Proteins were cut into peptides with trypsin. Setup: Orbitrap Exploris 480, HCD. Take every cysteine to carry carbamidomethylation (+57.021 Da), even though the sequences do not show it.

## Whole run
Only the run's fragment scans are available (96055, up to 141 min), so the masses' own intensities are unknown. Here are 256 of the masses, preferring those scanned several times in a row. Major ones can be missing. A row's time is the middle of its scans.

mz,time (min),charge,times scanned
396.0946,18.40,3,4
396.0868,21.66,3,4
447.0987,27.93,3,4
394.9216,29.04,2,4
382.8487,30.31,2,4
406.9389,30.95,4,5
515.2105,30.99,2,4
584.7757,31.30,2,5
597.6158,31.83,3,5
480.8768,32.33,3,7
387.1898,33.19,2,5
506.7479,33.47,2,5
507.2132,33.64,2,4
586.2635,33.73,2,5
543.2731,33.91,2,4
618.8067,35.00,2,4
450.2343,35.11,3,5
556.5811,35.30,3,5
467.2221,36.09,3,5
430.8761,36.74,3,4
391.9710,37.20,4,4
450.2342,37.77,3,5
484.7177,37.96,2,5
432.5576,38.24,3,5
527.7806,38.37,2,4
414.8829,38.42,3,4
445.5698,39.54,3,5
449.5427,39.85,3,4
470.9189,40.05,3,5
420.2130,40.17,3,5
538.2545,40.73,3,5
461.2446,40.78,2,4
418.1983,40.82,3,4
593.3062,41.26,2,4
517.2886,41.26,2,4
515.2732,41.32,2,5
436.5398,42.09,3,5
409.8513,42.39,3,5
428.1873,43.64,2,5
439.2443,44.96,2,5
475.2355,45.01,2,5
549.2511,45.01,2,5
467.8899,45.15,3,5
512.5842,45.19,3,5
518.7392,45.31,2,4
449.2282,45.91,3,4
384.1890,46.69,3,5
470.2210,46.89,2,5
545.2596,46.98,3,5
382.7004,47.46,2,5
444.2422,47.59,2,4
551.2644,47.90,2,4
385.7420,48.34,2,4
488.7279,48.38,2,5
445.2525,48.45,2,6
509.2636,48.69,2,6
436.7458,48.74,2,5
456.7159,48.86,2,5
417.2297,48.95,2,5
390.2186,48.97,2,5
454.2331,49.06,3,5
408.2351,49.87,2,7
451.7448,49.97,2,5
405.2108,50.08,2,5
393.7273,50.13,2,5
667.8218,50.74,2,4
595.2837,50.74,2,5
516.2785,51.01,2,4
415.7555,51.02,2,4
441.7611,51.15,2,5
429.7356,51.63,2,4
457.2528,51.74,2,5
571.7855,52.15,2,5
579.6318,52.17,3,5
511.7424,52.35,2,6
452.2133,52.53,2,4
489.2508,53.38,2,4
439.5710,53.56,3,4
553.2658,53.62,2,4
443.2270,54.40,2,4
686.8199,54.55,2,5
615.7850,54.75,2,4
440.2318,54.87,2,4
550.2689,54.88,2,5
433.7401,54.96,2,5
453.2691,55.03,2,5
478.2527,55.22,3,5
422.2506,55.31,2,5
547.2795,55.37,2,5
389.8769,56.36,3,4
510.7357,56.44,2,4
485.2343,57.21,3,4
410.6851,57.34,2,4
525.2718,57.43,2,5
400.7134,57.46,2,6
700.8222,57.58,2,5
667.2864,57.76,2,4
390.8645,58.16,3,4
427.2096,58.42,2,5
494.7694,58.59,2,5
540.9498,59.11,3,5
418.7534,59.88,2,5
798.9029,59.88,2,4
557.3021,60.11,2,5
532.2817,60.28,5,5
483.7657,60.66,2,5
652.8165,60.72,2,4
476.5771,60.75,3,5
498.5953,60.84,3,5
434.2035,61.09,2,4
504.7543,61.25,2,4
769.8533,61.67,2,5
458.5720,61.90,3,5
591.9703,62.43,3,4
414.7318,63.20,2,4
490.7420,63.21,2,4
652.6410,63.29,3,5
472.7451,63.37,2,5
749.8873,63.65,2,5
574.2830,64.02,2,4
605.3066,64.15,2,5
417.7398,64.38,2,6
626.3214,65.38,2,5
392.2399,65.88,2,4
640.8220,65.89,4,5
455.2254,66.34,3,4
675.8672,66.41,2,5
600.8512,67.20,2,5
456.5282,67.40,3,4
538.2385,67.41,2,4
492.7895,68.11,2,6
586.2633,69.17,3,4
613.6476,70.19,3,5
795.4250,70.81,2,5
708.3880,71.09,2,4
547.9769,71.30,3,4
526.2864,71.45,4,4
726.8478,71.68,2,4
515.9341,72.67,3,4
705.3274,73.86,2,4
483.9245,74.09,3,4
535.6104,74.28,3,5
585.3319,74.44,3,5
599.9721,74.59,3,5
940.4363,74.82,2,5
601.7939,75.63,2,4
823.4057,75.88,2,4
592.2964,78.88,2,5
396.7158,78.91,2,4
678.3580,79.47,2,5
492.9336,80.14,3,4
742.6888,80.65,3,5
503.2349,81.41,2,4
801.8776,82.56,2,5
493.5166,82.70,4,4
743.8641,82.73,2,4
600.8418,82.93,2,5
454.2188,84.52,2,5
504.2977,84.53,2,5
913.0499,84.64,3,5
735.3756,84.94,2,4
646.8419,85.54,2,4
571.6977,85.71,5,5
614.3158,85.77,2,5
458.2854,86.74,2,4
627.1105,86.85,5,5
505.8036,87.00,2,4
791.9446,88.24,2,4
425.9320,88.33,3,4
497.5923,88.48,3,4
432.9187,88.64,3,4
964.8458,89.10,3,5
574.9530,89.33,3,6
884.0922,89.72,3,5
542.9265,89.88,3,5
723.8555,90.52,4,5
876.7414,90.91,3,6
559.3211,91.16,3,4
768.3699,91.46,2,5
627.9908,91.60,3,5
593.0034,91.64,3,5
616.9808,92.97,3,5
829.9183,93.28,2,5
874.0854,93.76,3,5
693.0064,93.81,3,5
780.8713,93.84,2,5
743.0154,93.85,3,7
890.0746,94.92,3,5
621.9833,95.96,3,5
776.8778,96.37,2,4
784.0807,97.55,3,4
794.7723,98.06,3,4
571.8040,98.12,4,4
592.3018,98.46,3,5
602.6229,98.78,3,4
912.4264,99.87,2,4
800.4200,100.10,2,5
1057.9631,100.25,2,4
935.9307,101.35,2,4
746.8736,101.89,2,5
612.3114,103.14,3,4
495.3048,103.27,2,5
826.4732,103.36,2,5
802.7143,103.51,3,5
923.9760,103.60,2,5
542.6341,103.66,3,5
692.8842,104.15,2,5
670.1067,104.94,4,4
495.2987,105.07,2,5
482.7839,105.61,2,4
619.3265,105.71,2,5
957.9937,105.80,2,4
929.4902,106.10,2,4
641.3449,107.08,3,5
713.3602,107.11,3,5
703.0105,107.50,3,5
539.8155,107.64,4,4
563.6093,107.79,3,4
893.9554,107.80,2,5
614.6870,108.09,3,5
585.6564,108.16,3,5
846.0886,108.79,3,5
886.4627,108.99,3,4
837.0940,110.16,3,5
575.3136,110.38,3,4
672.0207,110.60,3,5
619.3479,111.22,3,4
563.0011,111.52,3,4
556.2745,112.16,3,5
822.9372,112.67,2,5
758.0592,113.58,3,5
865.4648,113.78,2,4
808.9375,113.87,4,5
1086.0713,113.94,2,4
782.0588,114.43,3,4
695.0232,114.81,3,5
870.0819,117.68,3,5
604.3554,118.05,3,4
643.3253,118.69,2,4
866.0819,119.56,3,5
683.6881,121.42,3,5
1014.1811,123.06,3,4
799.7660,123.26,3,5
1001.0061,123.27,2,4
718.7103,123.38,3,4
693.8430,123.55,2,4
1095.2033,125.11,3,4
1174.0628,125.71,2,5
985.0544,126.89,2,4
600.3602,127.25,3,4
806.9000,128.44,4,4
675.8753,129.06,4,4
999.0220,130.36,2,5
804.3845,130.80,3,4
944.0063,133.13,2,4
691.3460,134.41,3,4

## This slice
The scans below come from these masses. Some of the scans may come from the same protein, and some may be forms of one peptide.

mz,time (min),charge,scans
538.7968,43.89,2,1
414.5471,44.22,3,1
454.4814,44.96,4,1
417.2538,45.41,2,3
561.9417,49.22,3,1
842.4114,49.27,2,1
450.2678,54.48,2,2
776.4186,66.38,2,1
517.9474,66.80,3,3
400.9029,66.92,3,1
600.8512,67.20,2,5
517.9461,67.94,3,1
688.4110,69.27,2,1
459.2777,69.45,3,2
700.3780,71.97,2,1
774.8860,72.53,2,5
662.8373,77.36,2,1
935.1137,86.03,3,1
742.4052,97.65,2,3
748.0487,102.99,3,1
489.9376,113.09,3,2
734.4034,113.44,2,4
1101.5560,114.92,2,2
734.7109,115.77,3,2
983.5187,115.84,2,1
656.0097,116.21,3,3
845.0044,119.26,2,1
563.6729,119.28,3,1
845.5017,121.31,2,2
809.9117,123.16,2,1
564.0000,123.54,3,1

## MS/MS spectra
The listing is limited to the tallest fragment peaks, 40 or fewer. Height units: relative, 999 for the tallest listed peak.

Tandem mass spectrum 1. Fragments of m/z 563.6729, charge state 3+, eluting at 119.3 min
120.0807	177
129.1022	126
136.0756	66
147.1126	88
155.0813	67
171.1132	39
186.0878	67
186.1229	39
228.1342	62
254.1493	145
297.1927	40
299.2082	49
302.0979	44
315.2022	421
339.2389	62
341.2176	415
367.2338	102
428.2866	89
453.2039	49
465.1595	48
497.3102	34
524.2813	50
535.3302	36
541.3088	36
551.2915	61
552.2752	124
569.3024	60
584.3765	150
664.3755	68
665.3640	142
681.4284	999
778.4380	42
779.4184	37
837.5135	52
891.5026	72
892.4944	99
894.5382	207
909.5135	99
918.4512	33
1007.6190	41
Fragment assignments: y1-H2O (129.1022); y1 (147.1126); internal-PG (155.0813); internal-GL (171.1132); b2 (186.0878); internal-GGL (228.1342); internal-GVP (254.1493); y3-H2O (297.1927); y3 (315.2022); y7(2+) (341.2176); internal-PGVL (367.2338); y4 (428.2866); b6-NH3 (453.2039); a7 (541.3088); b7-H2O (551.2915); b7-NH3 (552.2752); b7 (569.3024); y6 (584.3765); b8-H2O (664.3755); b8-NH3 (665.3640); y7 (681.4284); b9-NH3 (778.4380); y9 (837.5135); b11-H2O (891.5026); b11-NH3 (892.4944); y10 (894.5382); b11 (909.5135); y11 (1007.6190)
Potential peptides:
1. ANGGLGVLLGGVPGVLPAK (0.99)

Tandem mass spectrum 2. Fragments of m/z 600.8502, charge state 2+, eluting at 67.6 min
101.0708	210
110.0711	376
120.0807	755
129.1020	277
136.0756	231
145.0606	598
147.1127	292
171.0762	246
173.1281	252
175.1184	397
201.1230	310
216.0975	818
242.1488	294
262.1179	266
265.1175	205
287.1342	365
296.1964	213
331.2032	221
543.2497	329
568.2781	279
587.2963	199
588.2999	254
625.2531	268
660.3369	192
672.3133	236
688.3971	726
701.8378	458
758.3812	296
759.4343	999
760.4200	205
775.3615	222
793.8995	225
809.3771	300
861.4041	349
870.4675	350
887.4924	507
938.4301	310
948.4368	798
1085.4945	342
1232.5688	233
Fragment assignments: imm Q (101.0708); y1-H2O (129.1020); y1 (147.1127); a2 (173.1281); b2 (201.1230); b3-H2O (296.1964); y7 (688.3971); y8 (759.4343); y9-NH3 (870.4675); y9 (887.4924)
Potential peptides:
1. LSIQAGATALQK (0.90)
Another precursor seems to contribute: SGAALAVFHSTGAADDGVR, 3+, precursor 601.30. Ions: b2 (145.0606); y1 (175.1184); b3 (216.0975); b4 (287.1342); y9 (861.4041); y10 (948.4368); y11 (1085.4945); y12 (1232.5688)

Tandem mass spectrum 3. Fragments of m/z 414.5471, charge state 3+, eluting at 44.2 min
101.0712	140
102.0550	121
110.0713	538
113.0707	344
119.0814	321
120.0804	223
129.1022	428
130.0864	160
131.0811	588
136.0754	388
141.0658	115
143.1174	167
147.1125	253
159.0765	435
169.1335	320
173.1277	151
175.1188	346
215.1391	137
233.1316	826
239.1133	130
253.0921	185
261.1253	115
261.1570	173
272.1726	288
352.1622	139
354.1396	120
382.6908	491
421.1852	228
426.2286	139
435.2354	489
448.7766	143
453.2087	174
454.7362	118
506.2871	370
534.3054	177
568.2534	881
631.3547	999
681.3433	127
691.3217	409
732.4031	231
Fragment assignments: imm H (110.0713); a2 (131.0811); imm Y (136.0754); b2-H2O (141.0658); b2 (159.0765); y1 (175.1188); y2 (272.1726); internal-VDH (352.1622); internal-DHT (354.1396); y7-H2O(2+) (426.2286); y3 (435.2354); internal-TVDH (453.2087); y4 (534.3054); y5 (631.3547); y6 (732.4031)
Potential peptides:
1. GTVDHTPVYPR (0.99)

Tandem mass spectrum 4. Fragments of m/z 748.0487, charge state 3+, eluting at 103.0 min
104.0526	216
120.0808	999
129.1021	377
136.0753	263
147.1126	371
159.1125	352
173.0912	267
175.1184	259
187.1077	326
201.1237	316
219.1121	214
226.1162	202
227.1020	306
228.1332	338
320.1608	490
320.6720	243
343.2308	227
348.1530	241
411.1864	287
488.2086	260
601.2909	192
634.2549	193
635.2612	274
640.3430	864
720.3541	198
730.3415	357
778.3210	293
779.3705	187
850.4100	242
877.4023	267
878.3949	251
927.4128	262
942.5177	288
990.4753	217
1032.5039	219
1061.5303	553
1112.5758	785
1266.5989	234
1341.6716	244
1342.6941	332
Fragment assignments: none
Potential peptides: not identified

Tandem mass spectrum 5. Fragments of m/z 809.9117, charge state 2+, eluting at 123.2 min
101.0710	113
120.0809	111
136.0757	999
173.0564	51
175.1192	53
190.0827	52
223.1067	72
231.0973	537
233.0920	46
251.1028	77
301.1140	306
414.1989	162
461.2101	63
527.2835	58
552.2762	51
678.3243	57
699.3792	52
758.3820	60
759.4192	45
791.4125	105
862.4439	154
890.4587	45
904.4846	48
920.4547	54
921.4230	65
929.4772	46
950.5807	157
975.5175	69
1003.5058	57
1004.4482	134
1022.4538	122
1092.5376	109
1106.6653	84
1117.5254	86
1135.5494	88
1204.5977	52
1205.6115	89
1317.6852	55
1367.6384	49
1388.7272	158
Fragment assignments: imm Q (101.0710); imm Y (136.0757); b2 (173.0564); y2 (231.0973); b3 (301.1140); b4 (414.1989); b5 (527.2835); y5 (552.2762); y8 (929.4772); y9 (1092.5376); b10 (1204.5977); y10 (1205.6115); b11 (1317.6852); b12 (1388.7272)
Potential peptides:
1. DGQLLYTYLHLAPD (0.99)

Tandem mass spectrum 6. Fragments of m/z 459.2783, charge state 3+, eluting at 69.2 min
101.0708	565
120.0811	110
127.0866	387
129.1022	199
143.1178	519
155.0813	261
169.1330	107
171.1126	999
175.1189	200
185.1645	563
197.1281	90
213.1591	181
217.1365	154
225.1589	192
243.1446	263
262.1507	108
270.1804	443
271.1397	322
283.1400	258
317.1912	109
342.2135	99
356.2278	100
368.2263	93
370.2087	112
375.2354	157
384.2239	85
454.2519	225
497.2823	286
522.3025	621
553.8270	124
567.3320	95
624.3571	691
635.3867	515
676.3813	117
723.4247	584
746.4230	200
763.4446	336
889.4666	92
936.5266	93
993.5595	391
Fragment assignments: a2 (143.1178); b2 (171.1126); y1 (175.1189); internal-VI-CO (185.1645); internal-VI (213.1591); b3 (270.1804); internal-GGGV (271.1397); y3 (317.1912); y4 (454.2519); y11(2+) (497.2823); y12(2+) (553.8270); y5 (567.3320); y6 (624.3571); b8-H2O (635.3867); y7 (723.4247); y11 (993.5595)
Potential peptides:
1. VAVIGGGVVGLHAAR (0.99)
Another precursor seems to contribute: GPQIFLSR, 2+, precursor 459.26. Ions: b2 (155.0813); y2 (262.1507); b3 (283.1400); y3 (375.2354); y4 (522.3025); y6 (763.4446)

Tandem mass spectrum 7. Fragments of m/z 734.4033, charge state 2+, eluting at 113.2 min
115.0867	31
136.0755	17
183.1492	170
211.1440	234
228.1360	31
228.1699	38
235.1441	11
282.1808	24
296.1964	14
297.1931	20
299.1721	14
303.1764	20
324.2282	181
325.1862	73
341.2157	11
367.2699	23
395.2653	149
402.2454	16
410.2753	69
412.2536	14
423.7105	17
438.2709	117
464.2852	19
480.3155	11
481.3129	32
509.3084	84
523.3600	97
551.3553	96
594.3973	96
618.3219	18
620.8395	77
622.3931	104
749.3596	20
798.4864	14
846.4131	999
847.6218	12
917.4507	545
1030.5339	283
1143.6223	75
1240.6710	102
Fragment assignments: internal-LP-CO (183.1492); internal-LP (211.1440); b3 (228.1360); internal-LAP (282.1808); a4 (297.1931); y3 (303.1764); internal-LPL (324.2282); b4 (325.1862); internal-PLLA (395.2653); y4 (402.2454); a5 (410.2753); y8(2+) (423.7105); b5 (438.2709); a6 (523.3600); b6 (551.3553); a7 (594.3973); y6 (618.3219); y12(2+) (620.8395); b7 (622.3931); y7 (749.3596); y8 (846.4131); y9 (917.4507); y10 (1030.5339); y11 (1143.6223); y12 (1240.6710)
Potential peptides:
1. GGLPLLAPMSEVAGR (0.99)

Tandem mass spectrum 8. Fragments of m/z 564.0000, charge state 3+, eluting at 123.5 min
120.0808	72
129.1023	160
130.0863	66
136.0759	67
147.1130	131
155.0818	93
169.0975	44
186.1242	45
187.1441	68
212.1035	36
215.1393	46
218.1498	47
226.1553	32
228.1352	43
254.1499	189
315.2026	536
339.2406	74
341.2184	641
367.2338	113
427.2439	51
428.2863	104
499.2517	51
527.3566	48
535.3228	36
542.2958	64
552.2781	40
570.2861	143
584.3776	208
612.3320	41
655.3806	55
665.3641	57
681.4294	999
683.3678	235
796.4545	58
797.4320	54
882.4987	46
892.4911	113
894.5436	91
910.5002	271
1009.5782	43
Relative to scan 1, the neutral mass is about 0.98 Da heavier. Recurring here: scan 1's y1, y3, y4, y6, y7, y7(2+) and y10. Shifted by that mass: scan 1's b7 to 570.2861, b11 to 910.5002.
Fragment assignments: y1-H2O (129.1023); y1-NH3 (130.0863); y1 (147.1130); internal-PG (155.0818); internal-PA (169.0975); y2 (218.1498); internal-GGL (228.1352); internal-GVP (254.1499); y3 (315.2026); y7(2+) (341.2184); internal-PGVL (367.2338); y4 (428.2863); y5 (527.3566); internal-PGVLPA (535.3228); a7 (542.2958); b7-H2O (552.2781); b7 (570.2861); y6 (584.3776); a8 (655.3806); b8-H2O (665.3641); y7 (681.4294); b8 (683.3678); b9 (796.4545); a11 (882.4987); b11-H2O (892.4911); y10 (894.5436); b11 (910.5002)
Potential peptides:
1. AN(deam)GGLGVLLGGVPGVLPAK (0.95)

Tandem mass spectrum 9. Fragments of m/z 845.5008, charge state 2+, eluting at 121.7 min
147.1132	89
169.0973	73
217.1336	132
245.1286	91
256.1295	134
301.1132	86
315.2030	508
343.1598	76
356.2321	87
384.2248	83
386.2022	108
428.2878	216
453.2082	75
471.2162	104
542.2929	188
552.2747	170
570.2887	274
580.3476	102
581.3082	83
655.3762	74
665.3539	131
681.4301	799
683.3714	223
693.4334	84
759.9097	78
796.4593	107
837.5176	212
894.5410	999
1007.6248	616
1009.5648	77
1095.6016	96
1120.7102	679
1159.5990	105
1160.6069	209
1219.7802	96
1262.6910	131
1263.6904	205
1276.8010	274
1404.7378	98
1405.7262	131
Same neutral mass as scan 8, in a different charge state, but 2 min earlier. Shared peaks include scan 8's b7, b8, b9, y1, y3, y4, y7 and y10.
Fragment assignments: y1 (147.1132); internal-PA (169.0973); b4 (301.1132); y3 (315.2030); internal-N(deam)GGL (343.1598); y4 (428.2878); b6-H2O (453.2082); b6 (471.2162); a7 (542.2929); b7-H2O (552.2747); b7 (570.2887); a8 (655.3762); y7 (681.4301); b8 (683.3714); b9 (796.4593); y9 (837.5176); y10 (894.5410); y11 (1007.6248); b12 (1009.5648); y12 (1120.7102); y13 (1219.7802); y14 (1276.8010)
Potential peptides:
1. AN(deam)GGLGVLLGGVPGVLPAK (0.95)

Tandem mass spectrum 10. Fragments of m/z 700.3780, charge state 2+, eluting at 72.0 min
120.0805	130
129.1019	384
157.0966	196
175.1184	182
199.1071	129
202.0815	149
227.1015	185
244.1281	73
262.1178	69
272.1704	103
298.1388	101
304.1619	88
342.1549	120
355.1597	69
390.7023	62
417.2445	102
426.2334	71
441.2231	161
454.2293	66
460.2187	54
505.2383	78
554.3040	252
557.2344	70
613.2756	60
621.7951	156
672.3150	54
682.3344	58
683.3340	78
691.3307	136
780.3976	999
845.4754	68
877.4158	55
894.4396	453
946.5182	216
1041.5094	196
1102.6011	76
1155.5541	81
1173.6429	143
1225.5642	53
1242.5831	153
Fragment assignments: y1 (175.1184); a2 (199.1071); b2 (227.1015); b3 (298.1388); y2 (304.1619); b4 (426.2334); y8 (845.4754); y10 (1102.6011); y11 (1173.6429)
Potential peptides:
1. EPAKEAAKIASER (0.75)

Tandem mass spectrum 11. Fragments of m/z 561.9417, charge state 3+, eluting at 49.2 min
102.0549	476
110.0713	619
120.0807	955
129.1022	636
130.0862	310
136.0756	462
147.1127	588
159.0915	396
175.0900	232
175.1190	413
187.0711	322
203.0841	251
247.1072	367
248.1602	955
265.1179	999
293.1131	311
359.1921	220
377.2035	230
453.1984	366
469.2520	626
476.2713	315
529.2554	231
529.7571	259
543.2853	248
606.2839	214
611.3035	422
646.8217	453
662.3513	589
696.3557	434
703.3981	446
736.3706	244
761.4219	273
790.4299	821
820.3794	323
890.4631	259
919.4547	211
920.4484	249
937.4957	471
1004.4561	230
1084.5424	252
Fragment assignments: a1 (102.0549); imm H (110.0713); y1-H2O (129.1022); y1-NH3 (130.0862); imm Y (136.0756); y1 (147.1127); imm W (159.0915); y2 (248.1602); a2 (265.1179); b2 (293.1131); y3-H2O (359.1921); y3 (377.2035); b8-H2O(2+) (453.1984); y4 (476.2713); y10(2+) (611.3035); y11(2+) (646.8217); y5 (662.3513); y12(2+) (696.3557); y6 (761.4219); y7 (890.4631); b9-H2O (1004.4561); y9 (1084.5424)
Potential peptides:
1. EYVAHGHEVWVETK (0.99)

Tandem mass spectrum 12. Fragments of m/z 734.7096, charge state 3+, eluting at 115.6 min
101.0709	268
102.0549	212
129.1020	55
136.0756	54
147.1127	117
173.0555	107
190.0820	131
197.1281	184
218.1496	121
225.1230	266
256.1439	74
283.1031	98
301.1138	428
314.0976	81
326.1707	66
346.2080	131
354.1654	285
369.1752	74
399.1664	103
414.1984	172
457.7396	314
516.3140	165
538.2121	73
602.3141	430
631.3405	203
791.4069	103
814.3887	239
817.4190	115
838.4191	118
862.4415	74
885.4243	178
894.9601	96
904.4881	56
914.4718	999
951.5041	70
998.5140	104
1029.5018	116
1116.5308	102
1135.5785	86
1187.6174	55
Against scan 5, the neutral mass is about 583.30 Da heavier. Shared peaks include that scan's b2, b3 and b4. Moved by the same mass: that scan's y2 to 814.3887 (y7 here), y5 to 1135.5785 (y10 here).
Fragment assignments: imm Q (101.0709); imm E (102.0549); y1-H2O (129.1020); imm Y (136.0756); y1 (147.1127); b2 (173.0555); b3-H2O (283.1031); b3 (301.1138); b4 (414.1984); y5 (602.3141); y7 (814.3887); y14(2+) (838.4191); y8 (885.4243); y15(2+) (894.9601); y16(2+) (951.5041); y9 (998.5140); y10 (1135.5785)
Potential peptides:
1. DGQLLYTYLHLAPDPEQTK (0.99)

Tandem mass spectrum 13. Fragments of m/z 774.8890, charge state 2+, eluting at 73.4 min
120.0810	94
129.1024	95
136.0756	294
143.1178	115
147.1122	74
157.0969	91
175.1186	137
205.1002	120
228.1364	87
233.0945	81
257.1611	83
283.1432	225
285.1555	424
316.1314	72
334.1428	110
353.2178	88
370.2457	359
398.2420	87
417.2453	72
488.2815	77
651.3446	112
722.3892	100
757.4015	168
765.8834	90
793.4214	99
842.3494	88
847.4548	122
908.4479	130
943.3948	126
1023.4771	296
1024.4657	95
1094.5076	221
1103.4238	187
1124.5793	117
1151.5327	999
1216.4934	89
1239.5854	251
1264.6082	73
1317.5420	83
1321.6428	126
Fragment assignments: y1-H2O (129.1024); imm Y (136.0756); y1 (147.1122); internal-GV (157.0969); b3 (228.1364); y3-H2O (257.1611); b4 (285.1555); a5 (370.2457); b5 (398.2420); y5 (417.2453); y6 (488.2815); y7 (651.3446); y8 (722.3892); prec-H2O(2+) (765.8834); y9 (793.4214); y10 (908.4479); y11 (1023.4771); y12 (1094.5076); y13 (1151.5327); y14 (1264.6082); y15 (1321.6428)
Potential peptides:
1. AGVGIGADDAAYAAAGAK (0.99)

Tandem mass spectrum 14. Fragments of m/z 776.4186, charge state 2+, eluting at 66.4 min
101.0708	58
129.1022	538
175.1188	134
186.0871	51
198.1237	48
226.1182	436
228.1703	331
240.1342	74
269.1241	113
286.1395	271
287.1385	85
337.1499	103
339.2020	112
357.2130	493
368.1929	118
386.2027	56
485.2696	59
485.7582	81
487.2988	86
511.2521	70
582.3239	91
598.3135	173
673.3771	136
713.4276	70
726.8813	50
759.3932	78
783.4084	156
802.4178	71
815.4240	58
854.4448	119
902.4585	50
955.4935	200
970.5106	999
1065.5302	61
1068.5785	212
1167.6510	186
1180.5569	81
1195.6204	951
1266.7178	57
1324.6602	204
Fragment assignments: imm Q (101.0708); y1 (175.1188); internal-PQ-CO (198.1237); internal-PQ (226.1182); b2 (228.1703); b3-H2O (339.2020); b3 (357.2130); y8(2+) (485.7582); y4 (487.2988); b5 (582.3239); y10(2+) (598.3135); y5 (673.3771); y12(2+) (726.8813); y6 (802.4178); y8 (970.5106); b9 (1065.5302); y10 (1195.6204); y11 (1324.6602)
Potential peptides:
1. VKEPQPAEWAQLR (0.99)

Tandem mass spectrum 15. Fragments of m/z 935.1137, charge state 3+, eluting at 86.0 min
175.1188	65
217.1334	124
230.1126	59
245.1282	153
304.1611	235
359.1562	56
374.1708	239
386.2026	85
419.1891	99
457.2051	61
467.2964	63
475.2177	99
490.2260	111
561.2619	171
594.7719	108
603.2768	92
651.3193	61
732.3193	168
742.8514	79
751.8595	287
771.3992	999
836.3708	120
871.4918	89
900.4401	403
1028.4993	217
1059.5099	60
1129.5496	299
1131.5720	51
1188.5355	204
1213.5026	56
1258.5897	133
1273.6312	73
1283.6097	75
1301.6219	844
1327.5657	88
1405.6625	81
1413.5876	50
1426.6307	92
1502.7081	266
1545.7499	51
Fragment assignments: y1 (175.1188); internal-PF-CO (217.1334); internal-TQ (230.1126); internal-PF (245.1282); y2 (304.1611); internal-ETQ (359.1562); internal-PFE (374.1708); y7(2+) (386.2026); y3 (419.1891); b5 (467.2964); internal-PFET (475.2177); y4 (490.2260); y5 (561.2619); b12(2+) (594.7719); internal-PFETQ (603.2768); b13(2+) (651.3193); internal-PFETQE (732.3193); y13-H2O(2+) (742.8514); y13(2+) (751.8595); y7 (771.3992); y8 (900.4401); y9 (1028.4993); y10 (1129.5496); b12 (1188.5355); y11 (1258.5897); a13 (1273.6312); b13-H2O (1283.6097); b13 (1301.6219); y12 (1405.6625); y13 (1502.7081); b15 (1545.7499)
Potential peptides:
1. AK(me)GPVSTSSDDELPFETQEPIAADER (0.80)

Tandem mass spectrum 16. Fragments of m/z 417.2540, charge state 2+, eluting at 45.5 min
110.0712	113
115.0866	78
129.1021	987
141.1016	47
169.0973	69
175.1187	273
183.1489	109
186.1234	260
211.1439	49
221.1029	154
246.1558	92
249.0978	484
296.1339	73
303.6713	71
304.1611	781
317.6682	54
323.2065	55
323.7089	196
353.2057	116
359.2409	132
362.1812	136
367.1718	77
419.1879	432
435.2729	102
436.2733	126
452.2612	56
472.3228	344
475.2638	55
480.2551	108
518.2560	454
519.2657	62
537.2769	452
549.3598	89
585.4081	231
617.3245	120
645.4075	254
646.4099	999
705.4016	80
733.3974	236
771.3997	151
Fragment assignments: none
Potential peptides: no peptide assigned
A peptide near this m/z would explain some peaks: AGTHIGPVVDER, 3+, precursor 417.55. Ions: y1 (175.1187); y2 (304.1611); b4 (367.1718); y3 (419.1879); b5 (480.2551); y4 (518.2560); b6 (537.2769); y5 (617.3245); b8 (733.3974); y7 (771.3997)

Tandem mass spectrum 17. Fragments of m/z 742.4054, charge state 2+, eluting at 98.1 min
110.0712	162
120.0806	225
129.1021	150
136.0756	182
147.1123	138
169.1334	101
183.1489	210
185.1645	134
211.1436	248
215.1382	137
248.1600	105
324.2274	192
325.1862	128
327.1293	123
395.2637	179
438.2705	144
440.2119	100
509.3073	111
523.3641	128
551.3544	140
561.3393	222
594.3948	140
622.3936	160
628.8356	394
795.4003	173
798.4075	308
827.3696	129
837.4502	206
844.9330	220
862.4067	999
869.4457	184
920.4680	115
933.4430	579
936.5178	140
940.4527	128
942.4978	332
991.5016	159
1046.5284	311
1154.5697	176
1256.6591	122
Relative to scan 7, the neutral mass is about 16.00 Da heavier. Shared peaks include scan 7's b4, b5, b6 and b7. Moved by the same mass, divided by the ion's charge: that scan's y8 to 862.4067, y9 to 933.4430, y10 to 1046.5284, y12 to 1256.6591, y12(2+) to 628.8356.
Fragment assignments: internal-LPL (324.2274); b4 (325.1862); internal-PLLA (395.2637); b5 (438.2705); b6 (551.3544); a7 (594.3948); b7 (622.3936); y12(2+) (628.8356); y8-CH4SO (798.4075); y8 (862.4067); y9-CH4SO (869.4457); y9 (933.4430); y10 (1046.5284); y12 (1256.6591)
Potential peptides:
1. GGLPLLAPM(ox)SEVAGR (0.90)
Another precursor seems to contribute: VPDNIVGAIGHYANAADTSITK, 3+, precursor 743.05. Ions: y1 (147.1123); y2 (248.1600); y9 (920.4680); b10 (936.5178); y10 (991.5016); y11 (1154.5697)

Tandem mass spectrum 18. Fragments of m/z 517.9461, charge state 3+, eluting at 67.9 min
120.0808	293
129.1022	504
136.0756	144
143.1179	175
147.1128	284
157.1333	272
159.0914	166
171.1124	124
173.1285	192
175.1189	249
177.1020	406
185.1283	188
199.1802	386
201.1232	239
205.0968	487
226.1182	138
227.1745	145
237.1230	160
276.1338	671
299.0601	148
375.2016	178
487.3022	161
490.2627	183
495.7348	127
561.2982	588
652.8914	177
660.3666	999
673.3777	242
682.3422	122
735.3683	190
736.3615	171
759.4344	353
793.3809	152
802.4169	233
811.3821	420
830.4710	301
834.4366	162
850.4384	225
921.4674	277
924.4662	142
The same neutral mass as scan 14, at another charge, but 2 min later. Recurring here: scan 14's y1, y4, y5 and y6.
Fragment assignments: imm W (159.0914); y1 (175.1189); y4 (487.3022); y5 (673.3777); y6 (802.4169)
Potential peptides:
1. VKEPQPAEWAQLR (0.90)

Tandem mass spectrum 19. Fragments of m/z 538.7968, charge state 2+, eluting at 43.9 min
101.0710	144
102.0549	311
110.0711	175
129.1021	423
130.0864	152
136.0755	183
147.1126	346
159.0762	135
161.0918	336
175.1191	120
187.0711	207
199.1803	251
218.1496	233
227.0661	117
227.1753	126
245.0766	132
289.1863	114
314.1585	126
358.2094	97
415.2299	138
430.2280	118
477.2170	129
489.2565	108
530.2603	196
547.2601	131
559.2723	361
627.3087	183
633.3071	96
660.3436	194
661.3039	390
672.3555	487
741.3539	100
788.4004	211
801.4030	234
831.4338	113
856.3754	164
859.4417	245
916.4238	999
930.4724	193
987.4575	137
Fragment assignments: imm Q (101.0710); y1-H2O (129.1021); y1-NH3 (130.0864); y1 (147.1126); y2 (218.1496); y3 (289.1863); b8(2+) (430.2280); b5 (547.2601); b6 (660.3436); b7 (788.4004); b8 (859.4417); b9 (930.4724)
Potential peptides:
1. RFDAGLQAAK (0.99)
Another precursor seems to contribute: KAETEIEDAA, 2+, precursor 538.76. Ions: y2 (161.0918); b5 (559.2723); b6 (672.3555); b8 (916.4238); b9 (987.4575)

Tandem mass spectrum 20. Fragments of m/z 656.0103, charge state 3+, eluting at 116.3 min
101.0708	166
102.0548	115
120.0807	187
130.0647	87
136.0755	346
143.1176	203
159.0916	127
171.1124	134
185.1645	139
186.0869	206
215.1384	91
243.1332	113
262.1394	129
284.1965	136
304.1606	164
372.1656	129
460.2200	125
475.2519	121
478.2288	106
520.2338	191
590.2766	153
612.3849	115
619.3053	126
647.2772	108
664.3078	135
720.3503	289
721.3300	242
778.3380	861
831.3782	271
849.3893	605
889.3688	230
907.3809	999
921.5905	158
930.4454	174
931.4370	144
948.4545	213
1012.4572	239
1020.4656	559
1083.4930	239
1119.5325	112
Fragment assignments: imm E (102.0548); imm Y (136.0755); a2 (143.1176); b2 (171.1124); b3 (284.1965); y2 (304.1606); y4 (520.2338); y10-NH3(2+) (590.2766); y5 (619.3053); y6 (720.3503); y7-H2O (831.3782); y7 (849.3893); y8 (1012.4572); y9 (1083.4930)
Potential peptides:
1. GLIASGVTAIAYETVTDER (0.50)
2. GLLASGVTAIAYETVTDER (0.50)
Another precursor seems to contribute: QYSVWGQVIEGMDNVDK, 3+, precursor 656.65. Ions: y2 (262.1394); y4 (475.2519); b4 (478.2288); b5 (664.3078); b6 (721.3300); y7 (778.3380); y8 (907.3809); b8 (948.4545); y9 (1020.4656); y10 (1119.5325)

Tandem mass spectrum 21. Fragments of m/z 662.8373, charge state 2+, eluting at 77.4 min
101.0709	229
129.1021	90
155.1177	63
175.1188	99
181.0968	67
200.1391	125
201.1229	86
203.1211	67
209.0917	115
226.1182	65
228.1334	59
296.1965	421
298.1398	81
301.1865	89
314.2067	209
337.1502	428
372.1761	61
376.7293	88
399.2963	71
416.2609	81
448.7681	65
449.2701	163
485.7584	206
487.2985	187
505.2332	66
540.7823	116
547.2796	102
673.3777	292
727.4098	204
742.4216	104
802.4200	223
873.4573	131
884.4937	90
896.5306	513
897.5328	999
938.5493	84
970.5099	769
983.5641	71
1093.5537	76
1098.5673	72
Relative to scan 18, the neutral mass is about 227.16 Da lighter. Recurring here: that scan's y1, y4, y5 and y6.
Fragment assignments: imm Q (101.0709); y1 (175.1188); b2-H2O (209.0917); internal-PAE (298.1398); b3-H2O (337.1502); y3 (416.2609); y8(2+) (485.7584); y4 (487.2985); y9-H2O(2+) (540.7823); y5 (673.3777); y6 (802.4200); y7 (873.4573); y8 (970.5099); y9 (1098.5673)
Potential peptides:
1. EPQPAEWAQLR (0.99)

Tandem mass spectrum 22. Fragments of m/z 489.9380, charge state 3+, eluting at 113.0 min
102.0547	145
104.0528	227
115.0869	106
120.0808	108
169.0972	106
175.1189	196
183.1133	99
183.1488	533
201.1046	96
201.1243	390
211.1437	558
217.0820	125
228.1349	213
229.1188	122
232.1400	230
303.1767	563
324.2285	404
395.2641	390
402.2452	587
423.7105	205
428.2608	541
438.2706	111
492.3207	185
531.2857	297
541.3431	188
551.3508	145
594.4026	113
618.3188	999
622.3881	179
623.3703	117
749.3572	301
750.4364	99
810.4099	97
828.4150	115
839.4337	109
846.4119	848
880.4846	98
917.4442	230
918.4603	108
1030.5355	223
Same neutral mass as scan 7, at another charge and at about the same time. The peaks in common include scan 7's y3, y4, y6, y7, y8, y8(2+), y9 and y10.
Fragment assignments: imm E (102.0547); imm M (104.0528); internal-AP (169.0972); y1 (175.1189); internal-LP-CO (183.1488); internal-EV-CO (201.1243); internal-LP (211.1437); internal-SE (217.0820); b3 (228.1349); internal-EV (229.1188); y2 (232.1400); y3 (303.1767); internal-LPL (324.2285); internal-PLLA (395.2641); y4 (402.2452); y8(2+) (423.7105); b5 (438.2706); internal-PLLAP (492.3207); y5 (531.2857); b6 (551.3508); y6 (618.3188); b7 (622.3881); y7 (749.3572); y8 (846.4119); y9 (917.4442); y10 (1030.5355)
Potential peptides:
1. GGLPLLAPMSEVAGR (0.99)

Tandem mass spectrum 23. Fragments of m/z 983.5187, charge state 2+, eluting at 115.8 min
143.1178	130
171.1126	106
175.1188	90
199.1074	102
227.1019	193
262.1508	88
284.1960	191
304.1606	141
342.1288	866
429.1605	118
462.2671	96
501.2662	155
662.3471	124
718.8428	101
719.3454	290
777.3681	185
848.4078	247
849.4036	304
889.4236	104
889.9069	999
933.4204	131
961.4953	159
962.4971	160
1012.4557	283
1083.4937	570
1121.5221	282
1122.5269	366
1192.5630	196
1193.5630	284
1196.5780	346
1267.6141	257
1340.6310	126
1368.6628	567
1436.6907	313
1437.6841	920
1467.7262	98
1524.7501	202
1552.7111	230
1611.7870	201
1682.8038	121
Fragment assignments: a2 (143.1178); b2 (171.1126); y1 (175.1188); b3 (284.1960); y2 (304.1606); y8 (1012.4557); y9 (1083.4937); y10 (1196.5780); y11 (1267.6141); y12 (1368.6628); y13 (1467.7262); y14 (1524.7501); y15 (1611.7870)
Potential peptides:
1. GLIASGVTAIAYETVTDER (0.45)
2. GLLASGVTAIAYETVTDER (0.45)
Another precursor seems to contribute: VSPEDPFACLADEASLSR, 2+, precursor 982.45. Ions: y2 (262.1508); y4 (462.2671); y6 (662.3471); y7 (777.3681); y8 (848.4078); y9 (961.4953); y10 (1121.5221); y11 (1192.5630); y13 (1436.6907)

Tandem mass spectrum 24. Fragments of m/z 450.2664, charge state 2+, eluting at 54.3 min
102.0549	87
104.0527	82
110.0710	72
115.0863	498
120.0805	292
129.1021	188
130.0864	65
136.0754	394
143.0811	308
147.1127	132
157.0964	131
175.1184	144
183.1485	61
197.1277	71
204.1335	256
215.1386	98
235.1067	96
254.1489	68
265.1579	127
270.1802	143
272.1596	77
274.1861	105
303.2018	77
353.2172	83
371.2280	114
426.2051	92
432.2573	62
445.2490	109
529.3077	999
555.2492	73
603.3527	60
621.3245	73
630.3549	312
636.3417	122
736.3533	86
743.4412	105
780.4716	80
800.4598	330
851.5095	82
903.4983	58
Fragment assignments: a2 (129.1021); b2 (157.0964); y1 (175.1184); internal-LT-H2O (197.1277); internal-LT (215.1386); internal-GLT-H2O (254.1489); y5(2+) (265.1579); b3 (270.1802); internal-GLT (272.1596); y2 (274.1861); b4-H2O (353.2172); b4 (371.2280); y4 (432.2573); y5 (529.3077); y6 (630.3549); y7 (743.4412); y8 (800.4598)
Potential peptides:
1. VGLTPASVR (0.99)

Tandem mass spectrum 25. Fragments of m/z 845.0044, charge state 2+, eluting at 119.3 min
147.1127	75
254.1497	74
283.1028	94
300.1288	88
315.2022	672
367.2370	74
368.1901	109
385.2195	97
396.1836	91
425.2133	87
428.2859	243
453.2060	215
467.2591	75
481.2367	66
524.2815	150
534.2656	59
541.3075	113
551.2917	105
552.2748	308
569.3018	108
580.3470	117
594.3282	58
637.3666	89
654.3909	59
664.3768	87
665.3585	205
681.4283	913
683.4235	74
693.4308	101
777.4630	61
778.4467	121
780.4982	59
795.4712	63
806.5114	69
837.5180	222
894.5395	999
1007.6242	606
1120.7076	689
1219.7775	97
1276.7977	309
Same neutral mass as scan 1, at another charge and at about the same time. Shared peaks include that scan's b7, y1, y3, y4, y7, y9, y10 and y11.
Fragment assignments: y1 (147.1127); internal-GVP (254.1497); b4-NH3 (283.1028); b4 (300.1288); y3 (315.2022); b5-NH3 (396.1836); y4 (428.2859); b6-NH3 (453.2060); a7 (541.3075); b7-H2O (551.2917); b7-NH3 (552.2748); b7 (569.3018); b8-H2O (664.3768); b8-NH3 (665.3585); y7 (681.4283); b9-H2O (777.4630); b9-NH3 (778.4467); y8 (780.4982); b9 (795.4712); y9 (837.5180); y10 (894.5395); y11 (1007.6242); y12 (1120.7076); y13 (1219.7775); y14 (1276.7977)
Potential peptides:
1. ANGGLGVLLGGVPGVLPAK (0.98)

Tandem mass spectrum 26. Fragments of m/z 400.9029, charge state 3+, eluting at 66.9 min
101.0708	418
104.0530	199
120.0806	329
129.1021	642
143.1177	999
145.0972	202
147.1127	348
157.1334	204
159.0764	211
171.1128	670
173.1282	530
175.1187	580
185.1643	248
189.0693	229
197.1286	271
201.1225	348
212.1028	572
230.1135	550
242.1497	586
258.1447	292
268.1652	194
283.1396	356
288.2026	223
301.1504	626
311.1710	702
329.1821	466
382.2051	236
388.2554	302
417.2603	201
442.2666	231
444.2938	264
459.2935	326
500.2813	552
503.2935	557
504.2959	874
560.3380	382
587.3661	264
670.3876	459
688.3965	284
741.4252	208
The same neutral mass as scan 2, at another charge. The peaks in common include scan 2's b2, y1 and y7.
Fragment assignments: imm Q (101.0708); y1-H2O (129.1021); y1 (147.1127); a2 (173.1282); b2 (201.1225); internal-GAT-H2O (212.1028); internal-GAT (230.1135); y2-NH3 (258.1447); internal-AGAT (301.1504); internal-SIQ-H2O (311.1710); internal-SIQ (329.1821); y3 (388.2554); b4 (442.2666); y4 (459.2935); y5 (560.3380); y7-H2O (670.3876); y7 (688.3965); y8-H2O (741.4252)
Potential peptides:
1. LSIQAGATALQK (0.85)
2. LSQIAGATALQK (0.10)

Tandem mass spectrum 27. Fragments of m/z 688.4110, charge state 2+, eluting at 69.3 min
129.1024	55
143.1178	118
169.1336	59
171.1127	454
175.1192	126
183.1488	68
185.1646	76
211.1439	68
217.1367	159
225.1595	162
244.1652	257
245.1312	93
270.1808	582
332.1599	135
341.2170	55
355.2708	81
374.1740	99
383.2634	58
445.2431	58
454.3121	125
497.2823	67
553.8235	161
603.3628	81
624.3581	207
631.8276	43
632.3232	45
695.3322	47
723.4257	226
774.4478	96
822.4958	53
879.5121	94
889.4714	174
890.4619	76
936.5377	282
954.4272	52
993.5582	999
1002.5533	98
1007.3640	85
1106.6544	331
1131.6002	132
Same neutral mass as scan 6, at another charge and at about the same time. The peaks in common include scan 6's b2, b3, y1, y6, y7, y11, y11(2+) and y12(2+).
Fragment assignments: a2 (143.1178); b2 (171.1127); y1 (175.1192); b3 (270.1808); internal-AVIG (341.2170); a4 (355.2708); b4 (383.2634); y11(2+) (497.2823); y12(2+) (553.8235); y13(2+) (603.3628); y6 (624.3581); y7 (723.4257); y8 (822.4958); y9 (879.5121); y10 (936.5377); y11 (993.5582); y12 (1106.6544)
Potential peptides:
1. VAVIGGGVVGLHAAR (0.99)
Another precursor seems to contribute: IMEIDGSDIVKR, 2+, precursor 688.37. Ions: b2 (245.1312); b3 (374.1740); y7 (774.4478); y8 (889.4714); y9 (1002.5533); y10 (1131.6002)

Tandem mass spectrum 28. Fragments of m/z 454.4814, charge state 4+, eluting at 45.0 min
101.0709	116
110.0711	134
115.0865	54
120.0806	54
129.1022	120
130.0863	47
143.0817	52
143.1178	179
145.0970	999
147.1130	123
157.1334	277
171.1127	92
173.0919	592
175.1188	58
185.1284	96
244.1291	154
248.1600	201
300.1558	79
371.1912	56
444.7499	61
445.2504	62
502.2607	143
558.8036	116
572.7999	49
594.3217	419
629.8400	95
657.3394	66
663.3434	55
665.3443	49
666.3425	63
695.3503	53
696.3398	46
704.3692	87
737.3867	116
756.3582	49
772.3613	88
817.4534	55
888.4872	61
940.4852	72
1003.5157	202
Fragment assignments: none
Potential peptides: no reliable match
A peptide near this m/z would explain some peaks: TAAIDAINRGETK, 3+, precursor 453.91. Ions: y1 (147.1130); b2 (173.0919); b3 (244.1291); y2 (248.1600); y6 (704.3692); y7 (817.4534); y8 (888.4872); y9 (1003.5157)

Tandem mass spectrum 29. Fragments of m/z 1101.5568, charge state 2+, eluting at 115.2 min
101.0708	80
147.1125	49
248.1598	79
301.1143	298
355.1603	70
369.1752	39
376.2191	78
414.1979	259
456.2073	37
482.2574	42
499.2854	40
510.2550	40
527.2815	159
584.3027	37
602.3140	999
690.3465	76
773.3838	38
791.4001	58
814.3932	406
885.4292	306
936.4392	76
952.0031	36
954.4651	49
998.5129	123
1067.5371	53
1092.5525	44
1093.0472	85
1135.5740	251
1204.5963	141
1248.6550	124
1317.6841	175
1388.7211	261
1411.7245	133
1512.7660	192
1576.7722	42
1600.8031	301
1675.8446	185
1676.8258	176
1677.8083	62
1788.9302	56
Same neutral mass as scan 12, at another charge and at about the same time. The peaks in common include scan 12's b3, b4, y1, y5, y7, y8, y9 and y10.
Fragment assignments: imm Q (101.0708); y1 (147.1125); y2 (248.1598); b3 (301.1143); internal-PEQ (355.1603); y3 (376.2191); b4 (414.1979); internal-PEQT (456.2073); a5 (499.2854); b5-NH3 (510.2550); b5 (527.2815); y5-H2O (584.3027); y5 (602.3140); b6 (690.3465); b7-H2O (773.3838); b7 (791.4001); y7 (814.3932); y8 (885.4292); b8-H2O (936.4392); b8 (954.4651); y9 (998.5129); b9 (1067.5371); prec-H2O(2+) (1092.5525); prec-NH3(2+) (1093.0472); y10 (1135.5740); b10 (1204.5963); y11 (1248.6550); b11 (1317.6841); b12 (1388.7211); y12 (1411.7245); y13 (1512.7660); b14 (1600.8031); y14 (1675.8446); y15 (1788.9302)
Potential peptides:
1. DGQLLYTYLHLAPDPEQTK (0.99)

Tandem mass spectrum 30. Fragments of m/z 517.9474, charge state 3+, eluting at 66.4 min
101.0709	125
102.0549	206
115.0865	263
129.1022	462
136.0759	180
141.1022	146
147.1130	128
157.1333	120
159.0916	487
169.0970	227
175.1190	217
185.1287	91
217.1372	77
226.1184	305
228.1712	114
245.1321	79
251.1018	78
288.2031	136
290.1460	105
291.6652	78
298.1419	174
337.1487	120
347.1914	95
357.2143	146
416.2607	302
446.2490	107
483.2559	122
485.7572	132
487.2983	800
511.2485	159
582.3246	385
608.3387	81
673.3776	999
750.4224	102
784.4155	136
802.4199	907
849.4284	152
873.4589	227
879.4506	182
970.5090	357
The same neutral mass as scan 14, at another charge and at about the same time. Shared peaks include that scan's b3, b5, y1, y4, y5, y6, y8 and y8(2+).
Fragment assignments: imm Q (101.0709); imm E (102.0549); internal-PA-CO (141.1022); imm W (159.0916); internal-PA (169.0970); y1 (175.1190); internal-PQ (226.1184); b2 (228.1712); y2 (288.2031); b5(2+) (291.6652); internal-PAE (298.1419); b3 (357.2143); y3 (416.2607); internal-KEPQ (483.2559); y8(2+) (485.7572); y4 (487.2983); b5 (582.3246); y5 (673.3776); b7 (750.4224); y6-H2O (784.4155); y6 (802.4199); y7 (873.4589); b8 (879.4506); y8 (970.5090)
Potential peptides:
1. VKEPQPAEWAQLR (0.98)

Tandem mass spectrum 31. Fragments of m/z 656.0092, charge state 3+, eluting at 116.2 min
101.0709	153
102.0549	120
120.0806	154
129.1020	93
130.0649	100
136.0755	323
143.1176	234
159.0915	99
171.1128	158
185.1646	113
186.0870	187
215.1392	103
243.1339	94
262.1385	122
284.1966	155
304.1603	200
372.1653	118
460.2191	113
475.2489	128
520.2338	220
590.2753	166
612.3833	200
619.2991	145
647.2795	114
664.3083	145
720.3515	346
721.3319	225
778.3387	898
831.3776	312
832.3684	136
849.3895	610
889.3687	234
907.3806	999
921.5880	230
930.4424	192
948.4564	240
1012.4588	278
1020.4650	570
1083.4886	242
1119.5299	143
Fragment assignments: imm E (102.0549); imm Y (136.0755); a2 (143.1176); b2 (171.1128); b3 (284.1966); y2 (304.1603); y4 (520.2338); y10-NH3(2+) (590.2753); y5 (619.2991); y6 (720.3515); y7-H2O (831.3776); y7-NH3 (832.3684); y7 (849.3895); y8 (1012.4588); y9 (1083.4886)
Potential peptides:
1. GLIASGVTAIAYETVTDER (0.50)
2. GLLASGVTAIAYETVTDER (0.50)
Another precursor seems to contribute: QYSVWGQVIEGMDNVDK, 3+, precursor 656.65. Ions: y2 (262.1385); y4 (475.2489); b5 (664.3083); b6 (721.3319); y7 (778.3387); y8 (907.3806); b8 (948.4564); y9 (1020.4650); y10 (1119.5299)

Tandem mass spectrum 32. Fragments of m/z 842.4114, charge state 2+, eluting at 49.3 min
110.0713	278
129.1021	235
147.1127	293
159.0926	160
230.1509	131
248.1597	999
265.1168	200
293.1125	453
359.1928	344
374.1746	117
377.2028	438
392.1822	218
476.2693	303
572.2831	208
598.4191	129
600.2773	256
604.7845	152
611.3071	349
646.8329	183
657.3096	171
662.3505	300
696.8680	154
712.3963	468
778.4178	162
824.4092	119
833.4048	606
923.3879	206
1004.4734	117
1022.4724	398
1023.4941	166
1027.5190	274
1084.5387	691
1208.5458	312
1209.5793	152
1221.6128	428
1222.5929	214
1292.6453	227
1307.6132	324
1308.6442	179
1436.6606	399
Same neutral mass as scan 11, in a different charge state and at about the same time. The peaks in common include scan 11's y1, y2, y3, y4, y5, y9, y10(2+) and y11(2+).
Fragment assignments: imm H (110.0713); y1-H2O (129.1021); y1 (147.1127); imm W (159.0926); y2-H2O (230.1509); y2 (248.1597); a2 (265.1168); b2 (293.1125); y3-H2O (359.1928); b3-H2O (374.1746); y3 (377.2028); b3 (392.1822); y4 (476.2693); a5 (572.2831); b5 (600.2773); b10(2+) (604.7845); y10(2+) (611.3071); y11(2+) (646.8329); b6 (657.3096); y5 (662.3505); prec-H2O(2+) (833.4048); b8 (923.3879); b9-H2O (1004.4734); b9 (1022.4724); y8 (1027.5190); y9 (1084.5387); b10 (1208.5458); y10 (1221.6128); y11 (1292.6453); b11 (1307.6132); b12 (1436.6606)
Potential peptides:
1. EYVAHGHEVWVETK (0.99)

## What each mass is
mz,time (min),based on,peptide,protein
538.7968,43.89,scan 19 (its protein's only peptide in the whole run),RFDAGLQAAK,GFO/IDH/MocA family oxidoreductase/dehydrogenase (Q1M573) (rests on one peptide)
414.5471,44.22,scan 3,GTVDHTPVYPR,RL2068 (or a close relative)
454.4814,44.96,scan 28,unknown,-
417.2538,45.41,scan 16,unknown,-
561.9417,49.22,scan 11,EYVAHGHEVWVETK,aldA
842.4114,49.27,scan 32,EYVAHGHEVWVETK,aldA
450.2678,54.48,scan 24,VGLTPASVR,aldA
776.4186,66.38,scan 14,VKEPQPAEWAQLR,aldA
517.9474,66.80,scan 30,VKEPQPAEWAQLR,aldA
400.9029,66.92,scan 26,LSIQAGATALQK,aldA
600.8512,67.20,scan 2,LSIQAGATALQK,aldA
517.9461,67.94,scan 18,VKEPQPAEWAQLR,aldA
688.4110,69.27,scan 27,VAVIGGGVVGLHAAR,aldA
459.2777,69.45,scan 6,VAVIGGGVVGLHAAR,aldA
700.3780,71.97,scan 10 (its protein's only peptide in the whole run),EPAKEAAKIASER (uncertain),"ATP-binding cassette subfamily C protein (A0AAE2MJ82), if the peptide is right (rests on one peptide)"
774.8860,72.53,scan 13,AGVGIGADDAAYAAAGAK,aldA
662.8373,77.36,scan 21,EPQPAEWAQLR,aldA
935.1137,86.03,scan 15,AK(me)GPVSTSSDDELPFETQEPIAADER (uncertain),"RL2068, if the peptide is right"
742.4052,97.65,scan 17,GGLPLLAPM(ox)SEVAGR,aldA
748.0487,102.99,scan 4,unknown,-
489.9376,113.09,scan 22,GGLPLLAPMSEVAGR,aldA
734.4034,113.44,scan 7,GGLPLLAPMSEVAGR,aldA
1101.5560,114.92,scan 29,DGQLLYTYLHLAPDPEQTK,aldA
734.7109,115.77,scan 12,DGQLLYTYLHLAPDPEQTK,aldA
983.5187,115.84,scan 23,GLIASGVTAIAYETVTDER (I or L uncertain),aldA
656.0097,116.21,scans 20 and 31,GLIASGVTAIAYETVTDER (I or L uncertain),aldA
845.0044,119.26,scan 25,ANGGLGVLLGGVPGVLPAK,aldA
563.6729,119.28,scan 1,ANGGLGVLLGGVPGVLPAK,aldA
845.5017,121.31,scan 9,AN(deam)GGLGVLLGGVPGVLPAK,aldA
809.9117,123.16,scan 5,DGQLLYTYLHLAPD,aldA
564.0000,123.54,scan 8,AN(deam)GGLGVLLGGVPGVLPAK,aldA

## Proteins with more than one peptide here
- Scans 1, 2, 5, 6, 7, 8, 9, 11, 12, 13, 14, 17, 18, 20, 21, 22, 23, 24, 25, 26, 27, 29, 30, 31 and 32: 12 peptides of Alanine dehydrogenase (aldA, Q1MHV1, Rhizobium johnstonii). These scans cover residues 16-56 and 74-185 of its 372 residues.